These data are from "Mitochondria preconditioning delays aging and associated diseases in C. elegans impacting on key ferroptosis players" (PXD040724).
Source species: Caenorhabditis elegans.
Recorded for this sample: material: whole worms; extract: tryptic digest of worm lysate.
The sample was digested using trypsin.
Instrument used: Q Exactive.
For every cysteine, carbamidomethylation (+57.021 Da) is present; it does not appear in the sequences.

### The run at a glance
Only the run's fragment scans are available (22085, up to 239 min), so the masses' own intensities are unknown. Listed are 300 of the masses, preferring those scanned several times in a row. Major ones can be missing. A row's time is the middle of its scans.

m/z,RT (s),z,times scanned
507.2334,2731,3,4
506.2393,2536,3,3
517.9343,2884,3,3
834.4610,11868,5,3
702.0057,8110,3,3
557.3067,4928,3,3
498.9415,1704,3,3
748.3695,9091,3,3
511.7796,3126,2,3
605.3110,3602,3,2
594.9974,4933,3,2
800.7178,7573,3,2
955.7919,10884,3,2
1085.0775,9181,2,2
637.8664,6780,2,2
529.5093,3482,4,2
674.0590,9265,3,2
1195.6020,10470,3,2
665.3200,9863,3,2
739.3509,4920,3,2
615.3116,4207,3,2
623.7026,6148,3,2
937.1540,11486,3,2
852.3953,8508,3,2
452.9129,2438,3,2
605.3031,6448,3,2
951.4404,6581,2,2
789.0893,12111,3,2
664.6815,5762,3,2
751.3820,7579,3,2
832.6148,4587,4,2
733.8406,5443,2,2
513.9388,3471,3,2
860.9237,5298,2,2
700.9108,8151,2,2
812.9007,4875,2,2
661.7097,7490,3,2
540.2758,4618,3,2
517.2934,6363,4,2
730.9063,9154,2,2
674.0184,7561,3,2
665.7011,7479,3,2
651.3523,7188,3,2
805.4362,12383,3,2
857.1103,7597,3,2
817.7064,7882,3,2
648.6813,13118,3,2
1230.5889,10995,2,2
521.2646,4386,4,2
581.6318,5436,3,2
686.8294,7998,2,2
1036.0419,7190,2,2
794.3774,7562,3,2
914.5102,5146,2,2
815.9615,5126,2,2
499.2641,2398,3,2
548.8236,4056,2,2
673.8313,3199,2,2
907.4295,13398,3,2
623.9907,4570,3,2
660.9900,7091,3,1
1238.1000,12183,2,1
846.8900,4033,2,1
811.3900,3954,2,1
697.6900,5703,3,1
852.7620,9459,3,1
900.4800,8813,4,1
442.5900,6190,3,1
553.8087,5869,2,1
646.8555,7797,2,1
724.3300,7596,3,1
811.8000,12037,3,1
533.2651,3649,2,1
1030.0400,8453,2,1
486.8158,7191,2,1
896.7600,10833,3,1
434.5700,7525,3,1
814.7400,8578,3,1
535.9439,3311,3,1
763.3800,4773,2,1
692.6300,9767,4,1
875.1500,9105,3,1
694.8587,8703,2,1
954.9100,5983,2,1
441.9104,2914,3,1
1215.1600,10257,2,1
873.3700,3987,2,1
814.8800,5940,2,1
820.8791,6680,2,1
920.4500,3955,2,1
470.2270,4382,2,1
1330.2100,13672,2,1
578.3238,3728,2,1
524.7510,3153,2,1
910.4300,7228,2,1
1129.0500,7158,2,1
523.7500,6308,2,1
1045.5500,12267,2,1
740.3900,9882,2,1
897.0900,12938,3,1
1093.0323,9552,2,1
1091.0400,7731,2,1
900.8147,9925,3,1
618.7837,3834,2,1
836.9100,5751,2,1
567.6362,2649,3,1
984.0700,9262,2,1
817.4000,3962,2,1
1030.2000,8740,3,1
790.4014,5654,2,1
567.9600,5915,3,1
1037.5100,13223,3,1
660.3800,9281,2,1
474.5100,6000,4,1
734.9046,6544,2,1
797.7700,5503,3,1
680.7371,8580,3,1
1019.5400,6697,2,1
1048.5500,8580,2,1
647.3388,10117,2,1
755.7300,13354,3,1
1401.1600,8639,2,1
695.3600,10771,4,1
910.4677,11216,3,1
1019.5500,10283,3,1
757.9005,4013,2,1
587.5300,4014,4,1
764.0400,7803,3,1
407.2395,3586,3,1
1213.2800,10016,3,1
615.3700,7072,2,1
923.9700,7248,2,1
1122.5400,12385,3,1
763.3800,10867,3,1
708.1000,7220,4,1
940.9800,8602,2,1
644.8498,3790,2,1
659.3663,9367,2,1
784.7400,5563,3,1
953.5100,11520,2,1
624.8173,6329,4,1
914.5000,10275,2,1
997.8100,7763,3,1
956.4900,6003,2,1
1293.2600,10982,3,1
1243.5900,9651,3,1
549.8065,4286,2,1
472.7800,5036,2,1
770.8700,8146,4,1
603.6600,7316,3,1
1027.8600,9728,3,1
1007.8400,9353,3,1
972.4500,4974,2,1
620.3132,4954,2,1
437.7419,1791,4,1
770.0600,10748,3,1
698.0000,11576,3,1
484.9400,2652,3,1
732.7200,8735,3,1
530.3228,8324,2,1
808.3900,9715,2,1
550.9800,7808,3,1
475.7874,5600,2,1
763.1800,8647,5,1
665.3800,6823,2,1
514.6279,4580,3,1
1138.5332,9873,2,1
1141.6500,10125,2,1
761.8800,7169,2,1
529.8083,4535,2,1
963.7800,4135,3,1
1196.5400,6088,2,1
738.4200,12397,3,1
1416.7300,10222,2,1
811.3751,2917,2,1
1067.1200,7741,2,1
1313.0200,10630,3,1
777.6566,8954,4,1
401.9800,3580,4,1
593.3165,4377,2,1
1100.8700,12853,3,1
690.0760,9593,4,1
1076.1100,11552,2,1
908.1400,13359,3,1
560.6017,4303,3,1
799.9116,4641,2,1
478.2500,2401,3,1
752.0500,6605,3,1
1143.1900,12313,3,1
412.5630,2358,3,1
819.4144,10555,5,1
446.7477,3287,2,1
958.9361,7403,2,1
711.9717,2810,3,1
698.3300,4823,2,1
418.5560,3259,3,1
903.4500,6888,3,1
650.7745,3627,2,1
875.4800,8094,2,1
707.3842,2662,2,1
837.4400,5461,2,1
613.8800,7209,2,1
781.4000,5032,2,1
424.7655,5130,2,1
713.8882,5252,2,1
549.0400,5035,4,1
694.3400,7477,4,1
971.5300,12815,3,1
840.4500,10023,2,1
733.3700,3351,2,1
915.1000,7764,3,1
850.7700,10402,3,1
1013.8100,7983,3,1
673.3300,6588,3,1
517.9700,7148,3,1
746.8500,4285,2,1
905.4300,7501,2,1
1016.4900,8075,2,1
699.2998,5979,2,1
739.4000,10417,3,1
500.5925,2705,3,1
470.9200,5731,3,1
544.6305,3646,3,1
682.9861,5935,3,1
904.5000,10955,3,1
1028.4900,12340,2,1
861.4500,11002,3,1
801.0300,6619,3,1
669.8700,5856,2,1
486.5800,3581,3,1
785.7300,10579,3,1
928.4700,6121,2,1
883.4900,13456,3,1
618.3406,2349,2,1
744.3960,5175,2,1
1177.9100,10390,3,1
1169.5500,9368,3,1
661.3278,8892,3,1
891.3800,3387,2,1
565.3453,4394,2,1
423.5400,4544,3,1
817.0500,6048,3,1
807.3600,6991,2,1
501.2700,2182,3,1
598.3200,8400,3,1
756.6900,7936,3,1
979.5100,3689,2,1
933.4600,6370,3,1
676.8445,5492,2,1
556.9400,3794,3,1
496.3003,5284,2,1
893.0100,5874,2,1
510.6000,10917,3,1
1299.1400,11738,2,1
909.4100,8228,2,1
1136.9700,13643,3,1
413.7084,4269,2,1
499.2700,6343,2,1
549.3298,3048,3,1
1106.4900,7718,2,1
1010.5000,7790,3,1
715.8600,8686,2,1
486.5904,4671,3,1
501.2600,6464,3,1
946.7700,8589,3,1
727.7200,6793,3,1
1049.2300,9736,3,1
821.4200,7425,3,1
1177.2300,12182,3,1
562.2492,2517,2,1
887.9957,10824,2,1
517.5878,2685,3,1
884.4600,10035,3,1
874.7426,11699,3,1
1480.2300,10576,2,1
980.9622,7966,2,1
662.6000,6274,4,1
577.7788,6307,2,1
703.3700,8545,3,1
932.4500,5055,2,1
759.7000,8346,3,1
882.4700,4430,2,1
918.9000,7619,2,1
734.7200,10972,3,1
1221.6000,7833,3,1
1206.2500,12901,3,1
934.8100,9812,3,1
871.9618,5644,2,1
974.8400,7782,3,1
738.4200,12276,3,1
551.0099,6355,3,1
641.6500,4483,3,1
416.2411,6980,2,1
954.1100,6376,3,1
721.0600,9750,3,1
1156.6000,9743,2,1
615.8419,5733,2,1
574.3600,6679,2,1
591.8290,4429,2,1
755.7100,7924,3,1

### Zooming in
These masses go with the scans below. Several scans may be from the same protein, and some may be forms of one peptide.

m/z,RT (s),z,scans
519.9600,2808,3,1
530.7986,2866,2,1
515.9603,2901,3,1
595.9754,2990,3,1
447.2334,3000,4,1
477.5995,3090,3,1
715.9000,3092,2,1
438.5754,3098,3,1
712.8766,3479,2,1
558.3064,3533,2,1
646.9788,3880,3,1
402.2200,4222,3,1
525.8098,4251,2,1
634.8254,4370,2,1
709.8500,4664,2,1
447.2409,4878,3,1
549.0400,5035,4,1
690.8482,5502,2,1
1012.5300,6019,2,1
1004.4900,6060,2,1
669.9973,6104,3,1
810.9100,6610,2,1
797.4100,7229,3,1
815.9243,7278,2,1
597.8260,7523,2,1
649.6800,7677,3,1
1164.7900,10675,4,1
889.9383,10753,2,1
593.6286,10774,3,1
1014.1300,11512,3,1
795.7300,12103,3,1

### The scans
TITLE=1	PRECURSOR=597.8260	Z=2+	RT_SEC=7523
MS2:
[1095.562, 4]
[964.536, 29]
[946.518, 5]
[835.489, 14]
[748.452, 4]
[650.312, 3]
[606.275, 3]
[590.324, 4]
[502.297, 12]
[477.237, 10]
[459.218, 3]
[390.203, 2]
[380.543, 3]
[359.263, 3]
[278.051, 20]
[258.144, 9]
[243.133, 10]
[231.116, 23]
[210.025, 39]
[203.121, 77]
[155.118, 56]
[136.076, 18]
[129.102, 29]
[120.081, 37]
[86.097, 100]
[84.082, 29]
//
Identified fragments: 359.263 y3 +IVK, 748.452 y6 +FLE, 835.489 y7 +S, 964.536 y8 +E, 1095.562 y9 +M, 231.116 b2 +VM, 129.102 y1-H2O, 946.518 y8-H2O, 203.121 a2, 243.133 int LE, 390.203 int FLE, 84.082 K-NH3 immonium, 86.097 L/I immonium, 120.081 F immonium
Proposed sequence: VMESFLEIVK, firm, 99%

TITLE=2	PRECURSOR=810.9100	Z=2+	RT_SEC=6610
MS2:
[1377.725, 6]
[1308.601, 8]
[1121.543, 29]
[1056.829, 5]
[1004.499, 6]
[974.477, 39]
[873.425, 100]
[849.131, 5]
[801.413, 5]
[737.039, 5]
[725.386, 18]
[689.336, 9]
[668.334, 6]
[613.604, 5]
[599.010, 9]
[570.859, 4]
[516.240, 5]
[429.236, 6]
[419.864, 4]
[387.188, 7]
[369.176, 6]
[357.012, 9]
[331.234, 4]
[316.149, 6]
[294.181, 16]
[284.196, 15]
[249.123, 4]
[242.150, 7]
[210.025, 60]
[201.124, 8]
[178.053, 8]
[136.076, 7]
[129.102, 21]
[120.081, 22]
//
Identified fragments: 689.336 y6, 873.425 y8 +PS, 974.477 y9 +T, 1121.543 y10 +F, 201.124 b2 +IS, 429.236 b4 +LD, 249.123 int FT, 316.149 int SLD, 387.188 int SLDA, 120.081 F immonium
Proposed sequence: ISLDAFTPSPGMQTR, good, 90%

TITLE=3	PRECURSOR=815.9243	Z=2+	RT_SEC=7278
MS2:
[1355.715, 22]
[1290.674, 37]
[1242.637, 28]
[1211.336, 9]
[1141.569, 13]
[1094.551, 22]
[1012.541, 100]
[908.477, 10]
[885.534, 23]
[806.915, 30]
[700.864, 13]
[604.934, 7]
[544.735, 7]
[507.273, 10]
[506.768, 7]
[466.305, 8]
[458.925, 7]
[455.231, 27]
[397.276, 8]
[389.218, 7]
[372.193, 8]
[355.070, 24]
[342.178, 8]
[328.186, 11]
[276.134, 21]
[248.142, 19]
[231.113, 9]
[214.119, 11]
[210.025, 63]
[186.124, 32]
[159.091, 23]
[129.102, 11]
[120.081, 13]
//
Identified fragments: 1012.541 y9, 506.768 y9++, 1242.637 y11 +TE, 1355.715 y12 +L, 276.134 b2 +QF, 389.218 b3 +L, 372.193 b3-NH3, 248.142 a2, 806.915 precursor-H2O++, 120.081 F immonium
Proposed sequence: QFLTEPNAIEEAIR, good, 90%
Likely co-fragmented peptide: NVQPVWYDVSLSPK (2+, m/z 816.42): 214.119 b2, 342.178 b3, 908.477 y8, 1094.551 y9, 1290.674 y11

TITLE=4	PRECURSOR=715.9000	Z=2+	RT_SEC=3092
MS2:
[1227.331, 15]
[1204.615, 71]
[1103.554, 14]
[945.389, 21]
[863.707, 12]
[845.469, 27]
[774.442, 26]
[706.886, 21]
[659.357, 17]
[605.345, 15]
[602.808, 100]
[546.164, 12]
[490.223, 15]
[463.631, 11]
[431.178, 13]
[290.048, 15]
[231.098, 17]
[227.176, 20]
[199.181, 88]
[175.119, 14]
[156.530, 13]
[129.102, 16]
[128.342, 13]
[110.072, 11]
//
Identified fragments: 175.119 y1 +R, 774.442 y7, 845.469 y8 +A, 1103.554 y10 +EE, 1204.615 y11 +T, 602.808 y11++, 659.357 y12++ +I, 227.176 b2 +II, 199.181 a2, 706.886 precursor-H2O++, 231.098 int TE, 431.178 int TEEA
Proposed sequence: IITEEAGLSKVDR, firm, 99%

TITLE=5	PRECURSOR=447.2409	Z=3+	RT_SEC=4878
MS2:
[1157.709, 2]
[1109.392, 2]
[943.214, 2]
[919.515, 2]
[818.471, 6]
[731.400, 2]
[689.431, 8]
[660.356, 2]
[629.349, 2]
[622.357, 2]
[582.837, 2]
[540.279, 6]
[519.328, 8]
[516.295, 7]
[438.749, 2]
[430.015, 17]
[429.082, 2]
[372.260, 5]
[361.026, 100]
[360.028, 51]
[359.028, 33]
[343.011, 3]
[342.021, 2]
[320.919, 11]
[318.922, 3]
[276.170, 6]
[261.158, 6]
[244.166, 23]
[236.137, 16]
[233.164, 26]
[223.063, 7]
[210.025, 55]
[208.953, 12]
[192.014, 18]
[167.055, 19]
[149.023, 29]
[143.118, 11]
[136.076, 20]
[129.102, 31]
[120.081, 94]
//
Identified fragments: 244.166 y2 +PK, 372.260 y3 +K, 519.328 y4 +F, 689.431 y6 +GL, 818.471 y7 +E, 919.515 y8 +T, 540.279 y9++ +C, 261.158 b2 +FL, 129.102 y1-H2O, 233.164 a2, 120.081 F immonium
Proposed sequence: FLCTEGLFKPK, firm, 99%

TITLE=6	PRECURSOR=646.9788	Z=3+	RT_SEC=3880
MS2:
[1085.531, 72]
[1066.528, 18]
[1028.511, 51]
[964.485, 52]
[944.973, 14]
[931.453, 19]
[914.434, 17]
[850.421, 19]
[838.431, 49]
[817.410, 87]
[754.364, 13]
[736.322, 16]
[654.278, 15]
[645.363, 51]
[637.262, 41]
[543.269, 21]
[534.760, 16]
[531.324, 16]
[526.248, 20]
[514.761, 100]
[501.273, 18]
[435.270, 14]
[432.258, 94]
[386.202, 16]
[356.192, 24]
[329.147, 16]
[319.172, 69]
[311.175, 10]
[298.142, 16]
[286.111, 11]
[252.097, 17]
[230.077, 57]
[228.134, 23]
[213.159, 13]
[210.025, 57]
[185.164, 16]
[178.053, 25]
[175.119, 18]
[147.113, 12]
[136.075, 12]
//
Identified fragments: 175.119 y1 +R, 319.172 y3 +GS, 432.258 y4 +I, 531.324 y5 +V, 645.363 y6 +N, 817.410 y8 +GD, 931.453 y9 +N, 1028.511 y10 +P, 514.761 y10++, 1085.531 y11 +G, 543.269 y11++, 654.278 b7, 914.434 y9-NH3, 534.760 y11-NH3++, 252.097 b3-NH3, 637.262 b7-NH3, 736.322 b8-NH3, 185.164 int VI-CO, 213.159 int VI, 230.077 int DN, 329.147 int DNV, 356.192 int AANV, 386.202 int ANVT
Proposed sequence: NGPEAANVTGPNGDNVIGSR, firm, 99%

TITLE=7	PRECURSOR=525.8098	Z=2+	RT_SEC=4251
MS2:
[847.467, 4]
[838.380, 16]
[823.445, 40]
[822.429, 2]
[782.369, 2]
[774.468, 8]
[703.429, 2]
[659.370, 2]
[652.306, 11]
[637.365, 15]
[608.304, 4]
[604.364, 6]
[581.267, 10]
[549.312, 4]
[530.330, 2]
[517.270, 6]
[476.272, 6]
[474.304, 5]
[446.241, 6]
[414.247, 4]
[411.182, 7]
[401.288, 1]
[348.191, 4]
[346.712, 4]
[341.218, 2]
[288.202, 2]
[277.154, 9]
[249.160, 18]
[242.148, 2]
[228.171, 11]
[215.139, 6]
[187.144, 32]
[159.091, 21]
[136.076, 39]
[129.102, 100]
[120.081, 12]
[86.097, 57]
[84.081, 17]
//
Identified fragments: 288.202 y2 +LR, 474.304 y4 +SV, 637.365 y5 +Y, 823.445 y6 +W, 476.272 y7++ +K, 228.171 b2 +VK, 414.247 b3 +W, 84.081 K-NH3 immonium, 86.097 L/I immonium, 136.076 Y immonium, 159.091 W immonium
Proposed sequence: VKWYSVLR, firm, 99%
Likely co-fragmented peptide: QTYEEIIR (2+, m/z 526.27): 401.288 y3, 530.330 y4, 659.370 y5, 822.429 y6

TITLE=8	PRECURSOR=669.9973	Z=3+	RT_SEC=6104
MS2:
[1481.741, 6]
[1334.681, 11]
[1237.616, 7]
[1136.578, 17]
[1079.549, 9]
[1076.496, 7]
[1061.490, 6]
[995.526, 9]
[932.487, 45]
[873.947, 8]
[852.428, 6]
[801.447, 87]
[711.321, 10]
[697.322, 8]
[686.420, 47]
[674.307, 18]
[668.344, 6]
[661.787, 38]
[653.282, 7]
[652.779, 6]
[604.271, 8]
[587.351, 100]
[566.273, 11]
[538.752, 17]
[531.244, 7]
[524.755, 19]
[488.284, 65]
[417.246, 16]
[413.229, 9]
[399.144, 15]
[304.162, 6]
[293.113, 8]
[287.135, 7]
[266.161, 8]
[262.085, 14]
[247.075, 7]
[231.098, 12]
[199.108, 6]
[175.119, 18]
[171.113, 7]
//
Identified fragments: 175.119 y1 +R, 304.162 y2 +E, 417.246 y3 +I, 488.284 y4 +A, 587.351 y5 +V, 686.420 y6 +V, 801.447 y7 +D, 932.487 y8 +M, 1079.549 y9 +F, 1136.578 y10 +G, 1237.616 y11 +T, 1334.681 y12 +P, 1481.741 y13 +F, 873.947 y15++ +HK, 262.085 b2 +TC, 399.144 b3 +H, 674.307 b5 +KF, 1076.496 b9, 538.752 b9++, 604.271 b10++ +M, 661.787 b11++ +D, 711.321 b12++ +V, 287.135 y2-NH3, 652.779 b11-H2O++, 171.113 int VA, 199.108 int PT, 247.075 int MD, 266.161 int HK, 413.229 int HKF, 653.282 b11-H2O++ isotope
Proposed sequence: TCHKFPTGFMDVVAIER, firm, 99%

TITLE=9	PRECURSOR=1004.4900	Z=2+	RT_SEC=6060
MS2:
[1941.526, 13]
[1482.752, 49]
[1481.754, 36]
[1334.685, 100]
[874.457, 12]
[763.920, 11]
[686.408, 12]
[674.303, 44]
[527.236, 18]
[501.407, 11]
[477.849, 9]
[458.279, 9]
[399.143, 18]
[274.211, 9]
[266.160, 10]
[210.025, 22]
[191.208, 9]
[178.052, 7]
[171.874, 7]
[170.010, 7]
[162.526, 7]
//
Same neutral mass as scan 8, in a different charge state. The peaks in common include that scan's b3, b5, y6, y12 and y13.
Identified fragments: 686.408 y6, 1334.685 y12, 1481.754 y13 +F, 399.143 b3 +TCH, 527.236 b4 +K, 674.303 b5 +F, 266.160 int HK, 1482.752 y13 isotope
Proposed sequence: TCHKFPTGFMDVVAIER, good, 90%

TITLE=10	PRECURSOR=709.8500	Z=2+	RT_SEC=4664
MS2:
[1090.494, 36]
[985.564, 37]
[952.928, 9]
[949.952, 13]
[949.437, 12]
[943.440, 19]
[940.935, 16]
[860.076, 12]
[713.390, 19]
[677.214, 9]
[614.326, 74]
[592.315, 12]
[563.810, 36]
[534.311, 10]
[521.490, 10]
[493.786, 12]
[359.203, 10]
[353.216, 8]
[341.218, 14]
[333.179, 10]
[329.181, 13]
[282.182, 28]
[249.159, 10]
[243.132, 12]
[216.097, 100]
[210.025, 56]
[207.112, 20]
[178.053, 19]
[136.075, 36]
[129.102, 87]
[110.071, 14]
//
Identified fragments: 359.203 y3 +PSR, 614.326 y6 +PAS, 713.390 y7 +V, 943.440 y9 +DD, 216.097 b2 +SQ, 329.181 b3 +I
Proposed sequence: SQIFDDVPASPSR, firm, 99%

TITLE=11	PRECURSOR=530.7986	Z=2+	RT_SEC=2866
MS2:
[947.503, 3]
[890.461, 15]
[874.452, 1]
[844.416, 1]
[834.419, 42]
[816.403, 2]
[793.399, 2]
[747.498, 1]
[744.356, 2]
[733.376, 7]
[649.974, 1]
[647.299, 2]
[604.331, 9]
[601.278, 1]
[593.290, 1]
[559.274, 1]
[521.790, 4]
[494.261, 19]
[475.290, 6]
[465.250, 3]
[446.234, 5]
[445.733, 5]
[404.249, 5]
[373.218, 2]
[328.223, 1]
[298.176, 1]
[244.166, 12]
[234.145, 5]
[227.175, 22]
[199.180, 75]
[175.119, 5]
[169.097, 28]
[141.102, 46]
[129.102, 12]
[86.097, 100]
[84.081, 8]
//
Compared with scan 4, this peptide measures about 370.20 Da lighter. The peaks in common include that scan's b2. Moved by the same mass: that scan's y7 to 404.249 (y4 here), y11 to 834.419 (y8 here).
Identified fragments: 234.145 y2 +SK, 404.249 y4 +GL, 475.290 y5 +A, 604.331 y6 +E, 733.376 y7 +E, 834.419 y8 +T, 947.503 y9 +I, 227.175 b2 +II, 328.223 b3 +T, 129.102 y1-H2O, 816.403 y8-H2O, 465.250 y9-H2O++, 199.180 a2, 521.790 precursor-H2O++, 84.081 K-NH3 immonium, 86.097 L/I immonium
Proposed sequence: IITEEAGLSK, firm, 99%

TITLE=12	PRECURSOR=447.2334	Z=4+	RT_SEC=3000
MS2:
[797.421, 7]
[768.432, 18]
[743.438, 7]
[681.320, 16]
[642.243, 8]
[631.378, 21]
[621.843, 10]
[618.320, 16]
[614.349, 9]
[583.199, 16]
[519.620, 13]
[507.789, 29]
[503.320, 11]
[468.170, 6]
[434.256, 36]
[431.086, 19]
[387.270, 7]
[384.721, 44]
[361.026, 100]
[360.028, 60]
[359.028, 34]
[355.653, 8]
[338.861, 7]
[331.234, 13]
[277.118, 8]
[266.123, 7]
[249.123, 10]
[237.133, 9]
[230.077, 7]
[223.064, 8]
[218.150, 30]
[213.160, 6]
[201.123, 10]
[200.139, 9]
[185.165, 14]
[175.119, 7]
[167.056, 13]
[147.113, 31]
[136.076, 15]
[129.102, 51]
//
Identified fragments: 147.113 y1 +K, 218.150 y2 +A, 331.234 y3 +I, 503.320 y5 +TA, 631.378 y6 +Q, 768.432 y7 +H, 384.721 y7++, 434.256 y8++ +V, 507.789 y9++ +F, 338.861 y9+++, 621.843 y11++ +DI, 519.620 y14+++ +GEK, 230.077 b2 +ND, 129.102 y1-H2O, 200.139 y2-H2O, 201.123 y2-NH3, 614.349 y6-NH3, 642.243 b6-NH3
Proposed sequence: NDGEKDIFVHQTAIAK, firm, 99%

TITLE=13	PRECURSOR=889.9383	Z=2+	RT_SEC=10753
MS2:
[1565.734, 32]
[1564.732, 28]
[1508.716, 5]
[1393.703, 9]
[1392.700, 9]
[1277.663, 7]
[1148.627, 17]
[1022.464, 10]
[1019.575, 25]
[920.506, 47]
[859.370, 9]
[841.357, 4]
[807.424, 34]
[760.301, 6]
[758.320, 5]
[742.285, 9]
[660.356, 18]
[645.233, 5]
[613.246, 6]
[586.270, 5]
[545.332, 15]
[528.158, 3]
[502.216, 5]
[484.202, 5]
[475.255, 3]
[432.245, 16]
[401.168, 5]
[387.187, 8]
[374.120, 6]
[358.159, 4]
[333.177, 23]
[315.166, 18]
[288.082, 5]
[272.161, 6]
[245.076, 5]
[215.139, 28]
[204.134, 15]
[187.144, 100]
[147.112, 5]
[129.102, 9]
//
Identified fragments: 147.112 y1 +K, 204.134 y2 +G, 333.177 y3 +E, 432.245 y4 +V, 545.332 y5 +L, 660.356 y6 +D, 807.424 y7 +F, 920.506 y8 +L, 1019.575 y9 +V, 1148.627 y10 +E, 1277.663 y11 +E, 1392.700 y12 +D, 1564.732 y14 +GD, 215.139 b2 +TL, 272.161 b3 +G, 387.187 b4 +D, 502.216 b5 +D, 760.301 b7 +EE, 859.370 b8 +V, 129.102 y1-H2O, 315.166 y3-H2O, 484.202 b5-H2O, 613.246 b6-H2O, 742.285 b7-H2O, 841.357 b8-H2O, 187.144 a2, 245.076 int DE, 288.082 int GDD, 358.159 int EEV, 374.120 int DEE, 401.168 int LGDD, 475.255 int VLFD, 1393.703 y12 isotope, 1565.734 y14 isotope
Proposed sequence: TLGDDEEVLFDLVEGK, firm, 99%

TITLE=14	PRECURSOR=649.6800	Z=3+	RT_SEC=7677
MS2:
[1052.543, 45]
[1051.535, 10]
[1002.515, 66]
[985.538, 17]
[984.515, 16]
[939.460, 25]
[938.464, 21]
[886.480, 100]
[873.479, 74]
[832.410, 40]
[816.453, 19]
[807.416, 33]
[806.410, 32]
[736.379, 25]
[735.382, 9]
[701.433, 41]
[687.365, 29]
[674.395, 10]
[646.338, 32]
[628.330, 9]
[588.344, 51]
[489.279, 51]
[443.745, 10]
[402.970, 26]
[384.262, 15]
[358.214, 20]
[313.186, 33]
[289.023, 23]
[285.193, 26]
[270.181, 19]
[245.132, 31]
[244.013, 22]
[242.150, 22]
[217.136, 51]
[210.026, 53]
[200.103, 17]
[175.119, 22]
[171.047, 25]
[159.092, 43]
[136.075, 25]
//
Identified fragments: 175.119 y1 +R, 489.279 y4 +NSL, 588.344 y5 +V, 701.433 y6 +L, 816.453 y7 +D, 873.479 y8 +G, 1002.515 y9 +E, 159.092 b3++ +STK, 646.338 b6 +DTI, 832.410 b7 +W, 358.214 y3-NH3, 984.515 y9-H2O, 807.416 y14-NH3++, 628.330 b6-H2O
Proposed sequence: STKDTIWLEGDLVNSLR, firm, 99%
Likely co-fragmented peptide: AAGLVPDLLICR (2+, m/z 649.37): 200.103 b3, 313.186 b4, 674.395 y5, 886.480 y7

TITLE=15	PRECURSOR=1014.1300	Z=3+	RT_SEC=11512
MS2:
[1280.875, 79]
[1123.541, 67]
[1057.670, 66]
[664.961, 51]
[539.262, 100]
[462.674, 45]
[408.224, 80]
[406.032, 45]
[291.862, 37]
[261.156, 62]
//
Identified fragments: 261.156 y2 +NK, 408.224 y3 +F, 539.262 y4 +M, 1123.541 y9
Proposed sequence: GNIAYQTVYNDLCEEFLENEVMFNK, tentative, 60%

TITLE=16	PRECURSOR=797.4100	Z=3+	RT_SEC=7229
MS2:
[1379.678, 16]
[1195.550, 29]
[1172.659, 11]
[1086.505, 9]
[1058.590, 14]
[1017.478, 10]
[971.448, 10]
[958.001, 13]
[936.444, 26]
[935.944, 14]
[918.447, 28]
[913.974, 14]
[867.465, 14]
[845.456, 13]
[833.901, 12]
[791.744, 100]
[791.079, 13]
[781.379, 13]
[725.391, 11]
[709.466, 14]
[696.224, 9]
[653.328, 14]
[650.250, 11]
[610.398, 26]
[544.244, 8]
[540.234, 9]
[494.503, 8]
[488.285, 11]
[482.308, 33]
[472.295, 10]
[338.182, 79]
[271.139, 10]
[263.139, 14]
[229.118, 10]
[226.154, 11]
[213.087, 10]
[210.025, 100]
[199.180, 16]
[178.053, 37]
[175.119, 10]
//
Identified fragments: 175.119 y1 +R, 482.308 y4 +PIP, 610.398 y5 +K, 709.466 y6 +V, 472.295 y8++ +AY, 1058.590 y9 +D, 845.456 y15++, 913.974 y16++ +H, 544.244 b10-H2O++, 791.079 precursor-H2O+++
Proposed sequence: QSFLSHCASSLIDAYVKPIPR via the M+1 peak, fair, 65%; or Q(deam)SFLSHCASSLIDAYVKPIPR, speculative, 20%
Deamidation and a 13C precursor both add about 1 Da.

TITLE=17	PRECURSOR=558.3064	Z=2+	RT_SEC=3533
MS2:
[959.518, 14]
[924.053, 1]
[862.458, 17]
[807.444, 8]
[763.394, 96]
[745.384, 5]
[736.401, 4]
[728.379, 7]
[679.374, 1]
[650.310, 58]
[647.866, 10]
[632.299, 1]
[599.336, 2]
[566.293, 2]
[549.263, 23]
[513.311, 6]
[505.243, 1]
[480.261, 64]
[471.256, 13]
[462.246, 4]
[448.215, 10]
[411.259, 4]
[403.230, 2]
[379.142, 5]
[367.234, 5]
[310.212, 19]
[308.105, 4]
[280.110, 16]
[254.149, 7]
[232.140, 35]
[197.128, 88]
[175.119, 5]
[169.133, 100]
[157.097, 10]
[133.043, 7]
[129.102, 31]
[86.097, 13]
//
Identified fragments: 175.119 y1 +R, 232.140 y2 +G, 448.215 y4 +TD, 549.263 y5 +T, 650.310 y6 +T, 763.394 y7 +L, 862.458 y8 +V, 959.518 y9 +P, 480.261 y9++, 157.097 b2 +GV, 254.149 b3 +P, 632.299 y6-H2O, 745.384 y7-H2O, 471.256 y9-H2O++, 129.102 a2, 169.133 int VP-CO, 197.128 int VP, 310.212 int PVL, 411.259 int PVLT, 86.097 L/I immonium
Proposed sequence: GVPVLTTTDGR, firm, 99%

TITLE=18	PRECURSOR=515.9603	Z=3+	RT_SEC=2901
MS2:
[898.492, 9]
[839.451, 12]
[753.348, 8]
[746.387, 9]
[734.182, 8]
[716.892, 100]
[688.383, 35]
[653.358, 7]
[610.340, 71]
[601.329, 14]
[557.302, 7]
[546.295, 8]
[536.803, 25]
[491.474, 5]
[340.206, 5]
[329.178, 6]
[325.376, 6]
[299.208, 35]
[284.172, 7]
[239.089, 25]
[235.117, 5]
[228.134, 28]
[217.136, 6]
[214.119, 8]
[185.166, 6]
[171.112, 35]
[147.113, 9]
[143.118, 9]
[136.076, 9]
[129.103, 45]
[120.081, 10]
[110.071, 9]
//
Identified fragments: 147.113 y1 +K, 284.172 y2 +H, 746.387 y7, 536.803 y10++ +AVR, 610.340 y11++ +F, 688.383 y13++ +GV, 716.892 y14++ +G, 171.112 b2 +LG, 228.134 b3 +G, 129.103 y1-H2O, 143.118 a2, 214.119 int GGV, 235.117 int PH, 110.071 H immonium, 120.081 F immonium
Proposed sequence: LGGVFAVRPNPGPHK, firm, 99%

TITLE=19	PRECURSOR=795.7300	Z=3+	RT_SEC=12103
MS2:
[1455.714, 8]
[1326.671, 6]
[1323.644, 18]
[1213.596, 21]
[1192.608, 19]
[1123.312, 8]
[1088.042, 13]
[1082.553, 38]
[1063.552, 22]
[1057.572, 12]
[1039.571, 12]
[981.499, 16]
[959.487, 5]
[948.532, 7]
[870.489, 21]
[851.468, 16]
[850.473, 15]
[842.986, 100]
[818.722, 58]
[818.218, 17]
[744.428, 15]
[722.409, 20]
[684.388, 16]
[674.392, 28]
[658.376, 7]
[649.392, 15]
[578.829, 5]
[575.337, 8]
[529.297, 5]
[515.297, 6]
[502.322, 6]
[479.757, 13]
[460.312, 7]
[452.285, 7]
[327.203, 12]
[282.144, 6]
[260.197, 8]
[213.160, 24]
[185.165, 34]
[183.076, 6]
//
Identified fragments: 260.197 y2 +LK, 502.322 y4 +EL, 649.392 y5 +F, 948.532 y8 +EGL, 1063.552 y9 +D, 1192.608 y10 +E, 1323.644 y11 +M, 327.203 b3 +NVI
Proposed sequence: NVIQSFSEGVMEDEGLFELLK via the M+1 peak, good, 90%

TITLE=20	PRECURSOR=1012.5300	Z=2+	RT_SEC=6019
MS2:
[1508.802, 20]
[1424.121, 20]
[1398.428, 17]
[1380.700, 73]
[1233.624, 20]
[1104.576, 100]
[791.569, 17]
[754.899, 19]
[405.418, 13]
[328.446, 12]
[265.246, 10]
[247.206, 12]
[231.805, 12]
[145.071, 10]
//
Identified fragments: 1104.576 y11, 1233.624 y12 +E, 1380.700 y13 +F, 1508.802 y14 +K, 754.899 y14++
Proposed sequence: ITDSVKFEPGNLAYVTGGR, tentative, 60%

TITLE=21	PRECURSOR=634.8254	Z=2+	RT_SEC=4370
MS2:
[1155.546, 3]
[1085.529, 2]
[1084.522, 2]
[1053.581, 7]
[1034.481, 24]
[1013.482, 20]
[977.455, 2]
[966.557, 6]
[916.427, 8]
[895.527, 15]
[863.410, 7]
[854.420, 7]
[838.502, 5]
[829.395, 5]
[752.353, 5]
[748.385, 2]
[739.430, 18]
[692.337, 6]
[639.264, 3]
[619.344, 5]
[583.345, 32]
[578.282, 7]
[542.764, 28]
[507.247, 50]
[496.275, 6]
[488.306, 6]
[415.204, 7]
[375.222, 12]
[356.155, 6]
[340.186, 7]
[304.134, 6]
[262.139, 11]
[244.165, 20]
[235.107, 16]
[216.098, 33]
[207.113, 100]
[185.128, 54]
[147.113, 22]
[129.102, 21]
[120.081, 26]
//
Identified fragments: 147.113 y1 +K, 262.139 y2 +D, 375.222 y3 +L, 692.337 y5 +WM, 829.395 y6 +H, 415.204 y6++, 916.427 y7 +S, 1013.482 y8 +P, 507.247 y8++, 1084.522 y9 +A, 542.764 y9++, 1155.546 y10 +A, 578.282 y10++, 185.128 b2 +LA, 129.102 y1-H2O, 639.264 int PSHWM, 752.353 int PSHWML, 1085.529 y9 isotope
Proposed sequence: LAAPSHWMLDK, firm, 99%

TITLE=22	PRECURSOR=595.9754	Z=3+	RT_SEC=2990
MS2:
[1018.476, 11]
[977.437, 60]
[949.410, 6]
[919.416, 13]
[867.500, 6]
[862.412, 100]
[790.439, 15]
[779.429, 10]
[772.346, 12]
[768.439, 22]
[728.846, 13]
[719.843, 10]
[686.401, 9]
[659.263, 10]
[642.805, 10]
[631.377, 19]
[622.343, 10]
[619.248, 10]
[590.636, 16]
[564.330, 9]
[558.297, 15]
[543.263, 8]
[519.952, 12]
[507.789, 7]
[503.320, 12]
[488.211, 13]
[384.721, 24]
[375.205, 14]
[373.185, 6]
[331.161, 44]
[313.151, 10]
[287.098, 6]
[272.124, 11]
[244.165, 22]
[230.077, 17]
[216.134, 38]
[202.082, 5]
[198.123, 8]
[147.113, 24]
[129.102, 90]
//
The same neutral mass as scan 12, in a different charge state and at about the same time. Recurring here: that scan's b2, y1, y5, y6, y7, y7++ and y9++.
Identified fragments: 147.113 y1 +K, 503.320 y5, 631.377 y6 +Q, 768.439 y7 +H, 384.721 y7++, 867.500 y8 +V, 507.789 y9++ +F, 564.330 y10++ +I, 230.077 b2 +ND, 287.098 b3 +G, 659.263 b6 +EKD, 772.346 b7 +I, 919.416 b8 +F, 1018.476 b9 +V, 129.102 y1-H2O, 202.082 a2
Proposed sequence: NDGEKDIFVHQTAIAK, firm, 99%

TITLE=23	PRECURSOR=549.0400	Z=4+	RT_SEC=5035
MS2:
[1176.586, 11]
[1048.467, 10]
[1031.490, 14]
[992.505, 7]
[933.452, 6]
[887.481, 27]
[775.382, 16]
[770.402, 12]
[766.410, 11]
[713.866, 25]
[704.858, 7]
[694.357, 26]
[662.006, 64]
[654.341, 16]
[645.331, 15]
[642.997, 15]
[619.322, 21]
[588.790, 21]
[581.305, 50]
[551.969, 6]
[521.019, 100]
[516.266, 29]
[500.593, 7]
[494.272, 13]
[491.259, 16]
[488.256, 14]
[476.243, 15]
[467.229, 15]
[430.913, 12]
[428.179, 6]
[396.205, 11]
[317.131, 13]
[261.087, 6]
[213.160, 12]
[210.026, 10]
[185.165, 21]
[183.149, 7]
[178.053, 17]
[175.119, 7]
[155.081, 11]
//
Identified fragments: 175.119 y1 +R, 494.272 y4 +FAT, 581.305 y5 +S, 775.382 y7 +GH, 933.452 y9 +SA, 467.229 y9++, 1048.467 y10 +D, 588.790 y11++ +K, 645.331 y12++ +I, 713.866 y13++ +H, 476.243 y13+++, 770.402 y14++ +I, 654.341 b7, 704.858 y13-H2O++, 183.149 a2, 428.179 int PGASD
Proposed sequence: LPGASDIIHIKDSAGHSFATR, firm, 99%

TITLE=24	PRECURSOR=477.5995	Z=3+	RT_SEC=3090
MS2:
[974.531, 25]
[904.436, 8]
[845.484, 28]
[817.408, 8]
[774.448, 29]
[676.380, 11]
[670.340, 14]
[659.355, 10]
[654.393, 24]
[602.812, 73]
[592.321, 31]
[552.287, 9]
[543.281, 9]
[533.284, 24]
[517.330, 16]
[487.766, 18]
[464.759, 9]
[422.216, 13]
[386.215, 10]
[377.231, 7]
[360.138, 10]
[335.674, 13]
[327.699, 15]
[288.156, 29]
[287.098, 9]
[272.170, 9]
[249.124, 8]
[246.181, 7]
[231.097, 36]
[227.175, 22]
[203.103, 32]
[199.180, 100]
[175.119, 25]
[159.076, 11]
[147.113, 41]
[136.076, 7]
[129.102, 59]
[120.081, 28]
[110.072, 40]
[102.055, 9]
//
The same neutral mass as scan 4, at another charge and at about the same time. Shared peaks include that scan's b2, y1, y7, y8, y11++ and y12++.
Identified fragments: 175.119 y1 +R, 774.448 y7, 845.484 y8 +A, 974.531 y9 +E, 487.766 y9++, 552.287 y10++ +E, 602.812 y11++ +T, 659.355 y12++ +I, 227.175 b2 +II, 543.281 y10-H2O++, 199.180 a2, 360.138 int TEE, 102.055 E immonium
Proposed sequence: IITEEAGLSKVDR, firm, 99%

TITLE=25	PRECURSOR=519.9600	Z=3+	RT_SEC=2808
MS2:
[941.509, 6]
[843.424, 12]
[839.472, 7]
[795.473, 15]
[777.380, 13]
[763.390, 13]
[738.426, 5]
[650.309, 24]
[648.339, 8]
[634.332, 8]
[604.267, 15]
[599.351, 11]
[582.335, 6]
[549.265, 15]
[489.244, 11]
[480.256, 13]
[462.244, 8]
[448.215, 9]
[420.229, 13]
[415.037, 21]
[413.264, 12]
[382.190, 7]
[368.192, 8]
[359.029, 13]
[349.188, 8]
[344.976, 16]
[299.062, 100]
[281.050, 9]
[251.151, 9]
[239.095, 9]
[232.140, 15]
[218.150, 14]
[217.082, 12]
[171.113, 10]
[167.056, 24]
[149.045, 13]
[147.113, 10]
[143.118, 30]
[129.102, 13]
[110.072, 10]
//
Against scan 17, the neutral mass is about 442.26 Da heavier. Recurring here: scan 17's y2, y4, y5, y6, y7 and y9++. Moved by the same mass: that scan's b2 to 599.351 (b6 here).
Identified fragments: 232.140 y2 +GR, 448.215 y4 +TD, 549.265 y5 +T, 650.309 y6 +T, 763.390 y7 +L, 480.256 y9++ +PV, 599.351 b6, 795.473 b8 +PV, 941.509 y9-H2O
Proposed sequence: TVNKGVPVLTTTDGR, good, 90%
Likely co-fragmented peptide: HLASAATEEEVAMAK (3+, m/z 519.92): 147.113 y1, 218.150 y2, 251.151 b2, 349.188 y3, 420.229 y4, 648.339 y6, 777.380 y7

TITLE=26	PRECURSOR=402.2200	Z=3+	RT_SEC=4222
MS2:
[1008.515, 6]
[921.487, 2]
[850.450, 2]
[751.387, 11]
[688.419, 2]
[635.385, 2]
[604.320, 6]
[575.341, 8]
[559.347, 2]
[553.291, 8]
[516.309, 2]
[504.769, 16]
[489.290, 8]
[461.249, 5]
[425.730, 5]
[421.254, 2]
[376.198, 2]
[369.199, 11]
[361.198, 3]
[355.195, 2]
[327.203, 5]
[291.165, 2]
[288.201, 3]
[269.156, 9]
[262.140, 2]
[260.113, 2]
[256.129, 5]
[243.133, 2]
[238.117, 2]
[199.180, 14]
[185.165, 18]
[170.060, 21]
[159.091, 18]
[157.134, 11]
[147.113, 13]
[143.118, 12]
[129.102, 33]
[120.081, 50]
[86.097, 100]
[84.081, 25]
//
Identified fragments: 361.198 y2 +WR, 489.290 y3 +K, 604.320 y4 +D, 751.387 y5 +F, 376.198 y5++, 850.450 y6 +V, 425.730 y6++, 921.487 y7 +A, 461.249 y7++, 1008.515 y8 +S, 504.769 y8++, 553.291 y9++ +P, 369.199 y9+++, 355.195 b4, 327.203 a4, 238.117 int PSA-H2O, 256.129 int PSA, 84.081 K-NH3 immonium, 120.081 F immonium, 159.091 W immonium
Proposed sequence: VPSAVFDKWR, firm, 99%

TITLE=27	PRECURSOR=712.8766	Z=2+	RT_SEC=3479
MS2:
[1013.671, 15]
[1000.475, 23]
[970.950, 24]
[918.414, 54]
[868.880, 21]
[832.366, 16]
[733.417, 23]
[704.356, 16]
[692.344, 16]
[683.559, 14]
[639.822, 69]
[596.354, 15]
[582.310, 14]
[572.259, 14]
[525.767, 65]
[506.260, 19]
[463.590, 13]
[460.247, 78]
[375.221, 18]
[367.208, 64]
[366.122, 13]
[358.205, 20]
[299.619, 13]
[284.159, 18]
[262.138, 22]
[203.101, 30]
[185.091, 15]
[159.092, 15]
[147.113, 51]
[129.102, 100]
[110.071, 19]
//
Against scan 21, this peptide measures about 156.10 Da heavier. Shared peaks include scan 21's y1, y2, y3 and y5.
Identified fragments: 147.113 y1 +K, 262.138 y2 +D, 375.221 y3 +L, 506.260 y4 +M, 692.344 y5 +W, 596.354 b6, 733.417 b7 +H, 367.208 b7++, 460.247 b8++ +W, 525.767 b9++ +M, 582.310 b10++ +L, 639.822 b11++ +D, 129.102 y1-H2O, 358.205 b7-H2O++, 704.356 precursor-NH3++, 185.091 int PS, 110.071 H immonium, 159.092 W immonium
Proposed sequence: RLAAPSHWMLDK, firm, 99%

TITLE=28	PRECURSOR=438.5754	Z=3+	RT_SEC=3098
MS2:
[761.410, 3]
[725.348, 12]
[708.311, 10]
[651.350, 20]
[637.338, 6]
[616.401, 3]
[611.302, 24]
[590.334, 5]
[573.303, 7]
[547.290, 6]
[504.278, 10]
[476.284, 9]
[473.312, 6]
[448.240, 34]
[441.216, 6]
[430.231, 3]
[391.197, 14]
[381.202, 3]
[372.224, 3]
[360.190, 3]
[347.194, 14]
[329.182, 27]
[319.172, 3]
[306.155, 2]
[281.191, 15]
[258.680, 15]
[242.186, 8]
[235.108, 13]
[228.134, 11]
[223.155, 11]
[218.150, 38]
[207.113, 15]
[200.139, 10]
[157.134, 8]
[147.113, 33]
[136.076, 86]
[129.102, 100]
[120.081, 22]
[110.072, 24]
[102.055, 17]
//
Identified fragments: 147.113 y1 +K, 218.150 y2 +A, 347.194 y3 +E, 448.240 y4 +T, 611.302 y5 +Y, 306.155 y5++, 725.348 y6 +N, 242.186 b2 +LK, 476.284 b4 +YA, 129.102 y1-H2O, 200.139 y2-H2O, 329.182 y3-H2O, 430.231 y4-H2O, 207.113 int YA-CO, 228.134 int LN, 235.108 int YA, 391.197 int LNY, 102.055 E immonium, 136.076 Y immonium
Proposed sequence: LKYALNYTEAK, firm, 99%

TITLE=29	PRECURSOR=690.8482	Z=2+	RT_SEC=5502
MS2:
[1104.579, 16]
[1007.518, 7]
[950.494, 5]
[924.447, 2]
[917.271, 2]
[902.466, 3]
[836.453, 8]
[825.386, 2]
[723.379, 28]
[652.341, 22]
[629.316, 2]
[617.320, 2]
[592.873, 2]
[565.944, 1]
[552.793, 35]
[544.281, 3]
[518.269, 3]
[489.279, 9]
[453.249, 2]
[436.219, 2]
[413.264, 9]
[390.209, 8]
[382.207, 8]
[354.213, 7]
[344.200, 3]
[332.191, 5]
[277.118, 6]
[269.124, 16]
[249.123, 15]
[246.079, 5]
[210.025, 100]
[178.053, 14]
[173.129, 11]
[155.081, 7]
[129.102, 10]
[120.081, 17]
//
Identified fragments: 390.209 y4, 489.279 y5 +V, 652.341 y6 +Y, 723.379 y7 +A, 1007.518 y10 +GNL, 1104.579 y11 +P, 552.793 y11++, 617.320 y12++ +E, 277.118 b2 +FE, 544.281 y11-NH3++, 249.123 a2, 155.081 int PG, 269.124 int PGN, 382.207 int PGNL, 453.249 int PGNLA, 120.081 F immonium
Proposed sequence: FEPGNLAYVTGGR, firm, 99%

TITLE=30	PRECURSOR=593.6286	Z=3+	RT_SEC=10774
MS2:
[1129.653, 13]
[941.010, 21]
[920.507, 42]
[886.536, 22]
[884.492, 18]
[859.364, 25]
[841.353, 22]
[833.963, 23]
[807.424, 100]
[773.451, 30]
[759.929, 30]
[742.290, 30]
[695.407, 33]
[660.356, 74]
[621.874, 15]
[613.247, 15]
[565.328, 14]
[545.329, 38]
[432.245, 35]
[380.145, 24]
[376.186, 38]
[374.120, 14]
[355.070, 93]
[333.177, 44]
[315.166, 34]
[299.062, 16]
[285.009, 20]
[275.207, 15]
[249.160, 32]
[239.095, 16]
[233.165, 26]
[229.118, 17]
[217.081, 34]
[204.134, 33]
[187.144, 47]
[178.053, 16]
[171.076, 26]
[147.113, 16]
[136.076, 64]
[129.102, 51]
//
Same neutral mass as scan 13, in a different charge state and at about the same time. The peaks in common include scan 13's y1, y2, y3, y4, y5, y6, y7 and y8.
Identified fragments: 147.113 y1 +K, 204.134 y2 +G, 333.177 y3 +E, 432.245 y4 +V, 545.329 y5 +L, 660.356 y6 +D, 807.424 y7 +F, 920.507 y8 +L, 859.364 b8, 129.102 y1-H2O, 315.166 y3-H2O, 613.247 b6-H2O, 742.290 b7-H2O, 841.353 b8-H2O, 187.144 a2, 229.118 int EV, 374.120 int DEE, 376.186 int LFD
Proposed sequence: TLGDDEEVLFDLVEGK, firm, 99%

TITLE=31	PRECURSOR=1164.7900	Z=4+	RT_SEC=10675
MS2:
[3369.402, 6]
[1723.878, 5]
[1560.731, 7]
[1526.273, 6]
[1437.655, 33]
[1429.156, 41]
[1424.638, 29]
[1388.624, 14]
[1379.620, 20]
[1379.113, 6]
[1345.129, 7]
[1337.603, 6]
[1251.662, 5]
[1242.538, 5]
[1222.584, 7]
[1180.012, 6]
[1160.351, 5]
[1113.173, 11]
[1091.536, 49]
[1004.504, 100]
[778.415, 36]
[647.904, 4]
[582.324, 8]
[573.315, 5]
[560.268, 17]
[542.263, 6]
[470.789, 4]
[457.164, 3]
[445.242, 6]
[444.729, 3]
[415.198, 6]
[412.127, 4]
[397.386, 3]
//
Identified fragments: 778.415 y6, 1004.504 y8 +PE, 1091.536 y9 +S, 1222.584 y10 +M, 1337.603 y11 +D, 1424.638 y12 +S, 1437.655 b25++, 1379.113 b24-H2O++, 445.242 int PFIS, 560.268 int PFISD, 1379.620 b24-H2O++ isotope
Proposed sequence: FLISSCPFFSHVYDYTSHPAPYASVPFISDMSPEPTYLER via the M+1 peak, tentative, 60%

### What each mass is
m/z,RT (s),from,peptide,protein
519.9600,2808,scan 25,TVNKGVPVLTTTDGR,rps-4
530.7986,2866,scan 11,IITEEAGLSK,cey-2
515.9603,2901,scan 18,LGGVFAVRPNPGPHK,rps-4
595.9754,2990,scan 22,NDGEKDIFVHQTAIAK,cey-2
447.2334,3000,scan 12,NDGEKDIFVHQTAIAK,cey-2
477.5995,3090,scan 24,IITEEAGLSKVDR,cey-2
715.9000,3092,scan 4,IITEEAGLSKVDR,cey-2
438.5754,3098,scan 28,LKYALNYTEAK,rps-4
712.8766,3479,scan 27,RLAAPSHWMLDK,rps-4
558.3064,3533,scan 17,GVPVLTTTDGR,rps-4
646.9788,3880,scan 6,NGPEAANVTGPNGDNVIGSR,cey-2
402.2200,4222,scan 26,VPSAVFDKWR,PH domain-containing protein (Q20329)
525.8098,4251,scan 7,VKWYSVLR,cey-2
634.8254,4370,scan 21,LAAPSHWMLDK,rps-4
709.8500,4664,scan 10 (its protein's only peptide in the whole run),SQIFDDVPASPSR,T19C3.3 (rests on one peptide)
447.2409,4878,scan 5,FLCTEGLFKPK,PH domain-containing protein (Q20329)
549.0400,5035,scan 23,LPGASDIIHIKDSAGHSFATR,rps-4
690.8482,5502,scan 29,FEPGNLAYVTGGR,rps-4
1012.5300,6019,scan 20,ITDSVKFEPGNLAYVTGGR (uncertain),"rps-4, if the peptide is right"
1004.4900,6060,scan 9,TCHKFPTGFMDVVAIER,rps-4
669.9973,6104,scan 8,TCHKFPTGFMDVVAIER,rps-4
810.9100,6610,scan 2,ISLDAFTPSPGMQTR,PH domain-containing protein (Q20329)
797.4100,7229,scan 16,QSFLSHCASSLIDAYVKPIPR via the M+1 peak (uncertain),PH domain-containing protein (Q20329)
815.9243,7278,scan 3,QFLTEPNAIEEAIR,ugt-47
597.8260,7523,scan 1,VMESFLEIVK,ugt-47
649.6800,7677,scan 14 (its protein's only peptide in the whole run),STKDTIWLEGDLVNSLR,npp-23 (rests on one peptide)
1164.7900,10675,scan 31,FLISSCPFFSHVYDYTSHPAPYASVPFISDMSPEPTYLER via the M+1 peak (uncertain),"ugt-47, if the peptide is right"
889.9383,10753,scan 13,TLGDDEEVLFDLVEGK,cey-2
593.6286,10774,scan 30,TLGDDEEVLFDLVEGK,cey-2
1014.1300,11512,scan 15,GNIAYQTVYNDLCEEFLENEVMFNK (uncertain),"ugt-47, if the peptide is right"
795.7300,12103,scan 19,NVIQSFSEGVMEDEGLFELLK via the M+1 peak,ugt-47

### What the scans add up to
- Scans 1, 3 and 19: 3 peptides of Putative UDP-glucuronosyltransferase ugt-47 (ugt-47, Q21706). These scans cover residues 89-109, 316-325 and 421-434 of its 536 residues. Scans 15 and 31 may belong here too.
- Scans 2, 5, 16 and 26: 4 peptides of PH domain-containing protein (CELE_F42C5.9, Q20329). These scans cover residues 141-171, 411-425 and 433-443 of its 552 residues.
- Scans 4, 6, 7, 11, 12, 13, 22, 24 and 30: 6 peptides of CSD domain-containing protein (cey-2, P91306). These scans cover residues 70-77, 85-100, 110-145 and 236-248 of its 267 residues.
- Scans 8, 9, 17, 18, 21, 23, 25, 27, 28 and 29: 9 peptides of Small ribosomal subunit protein eS4 (rps-4, Q9N3X2). These scans cover residues 10-36, 51-61, 77-93, 130-144, 174-186 and 200-220 of its 259 residues. Scan 20 may belong here too.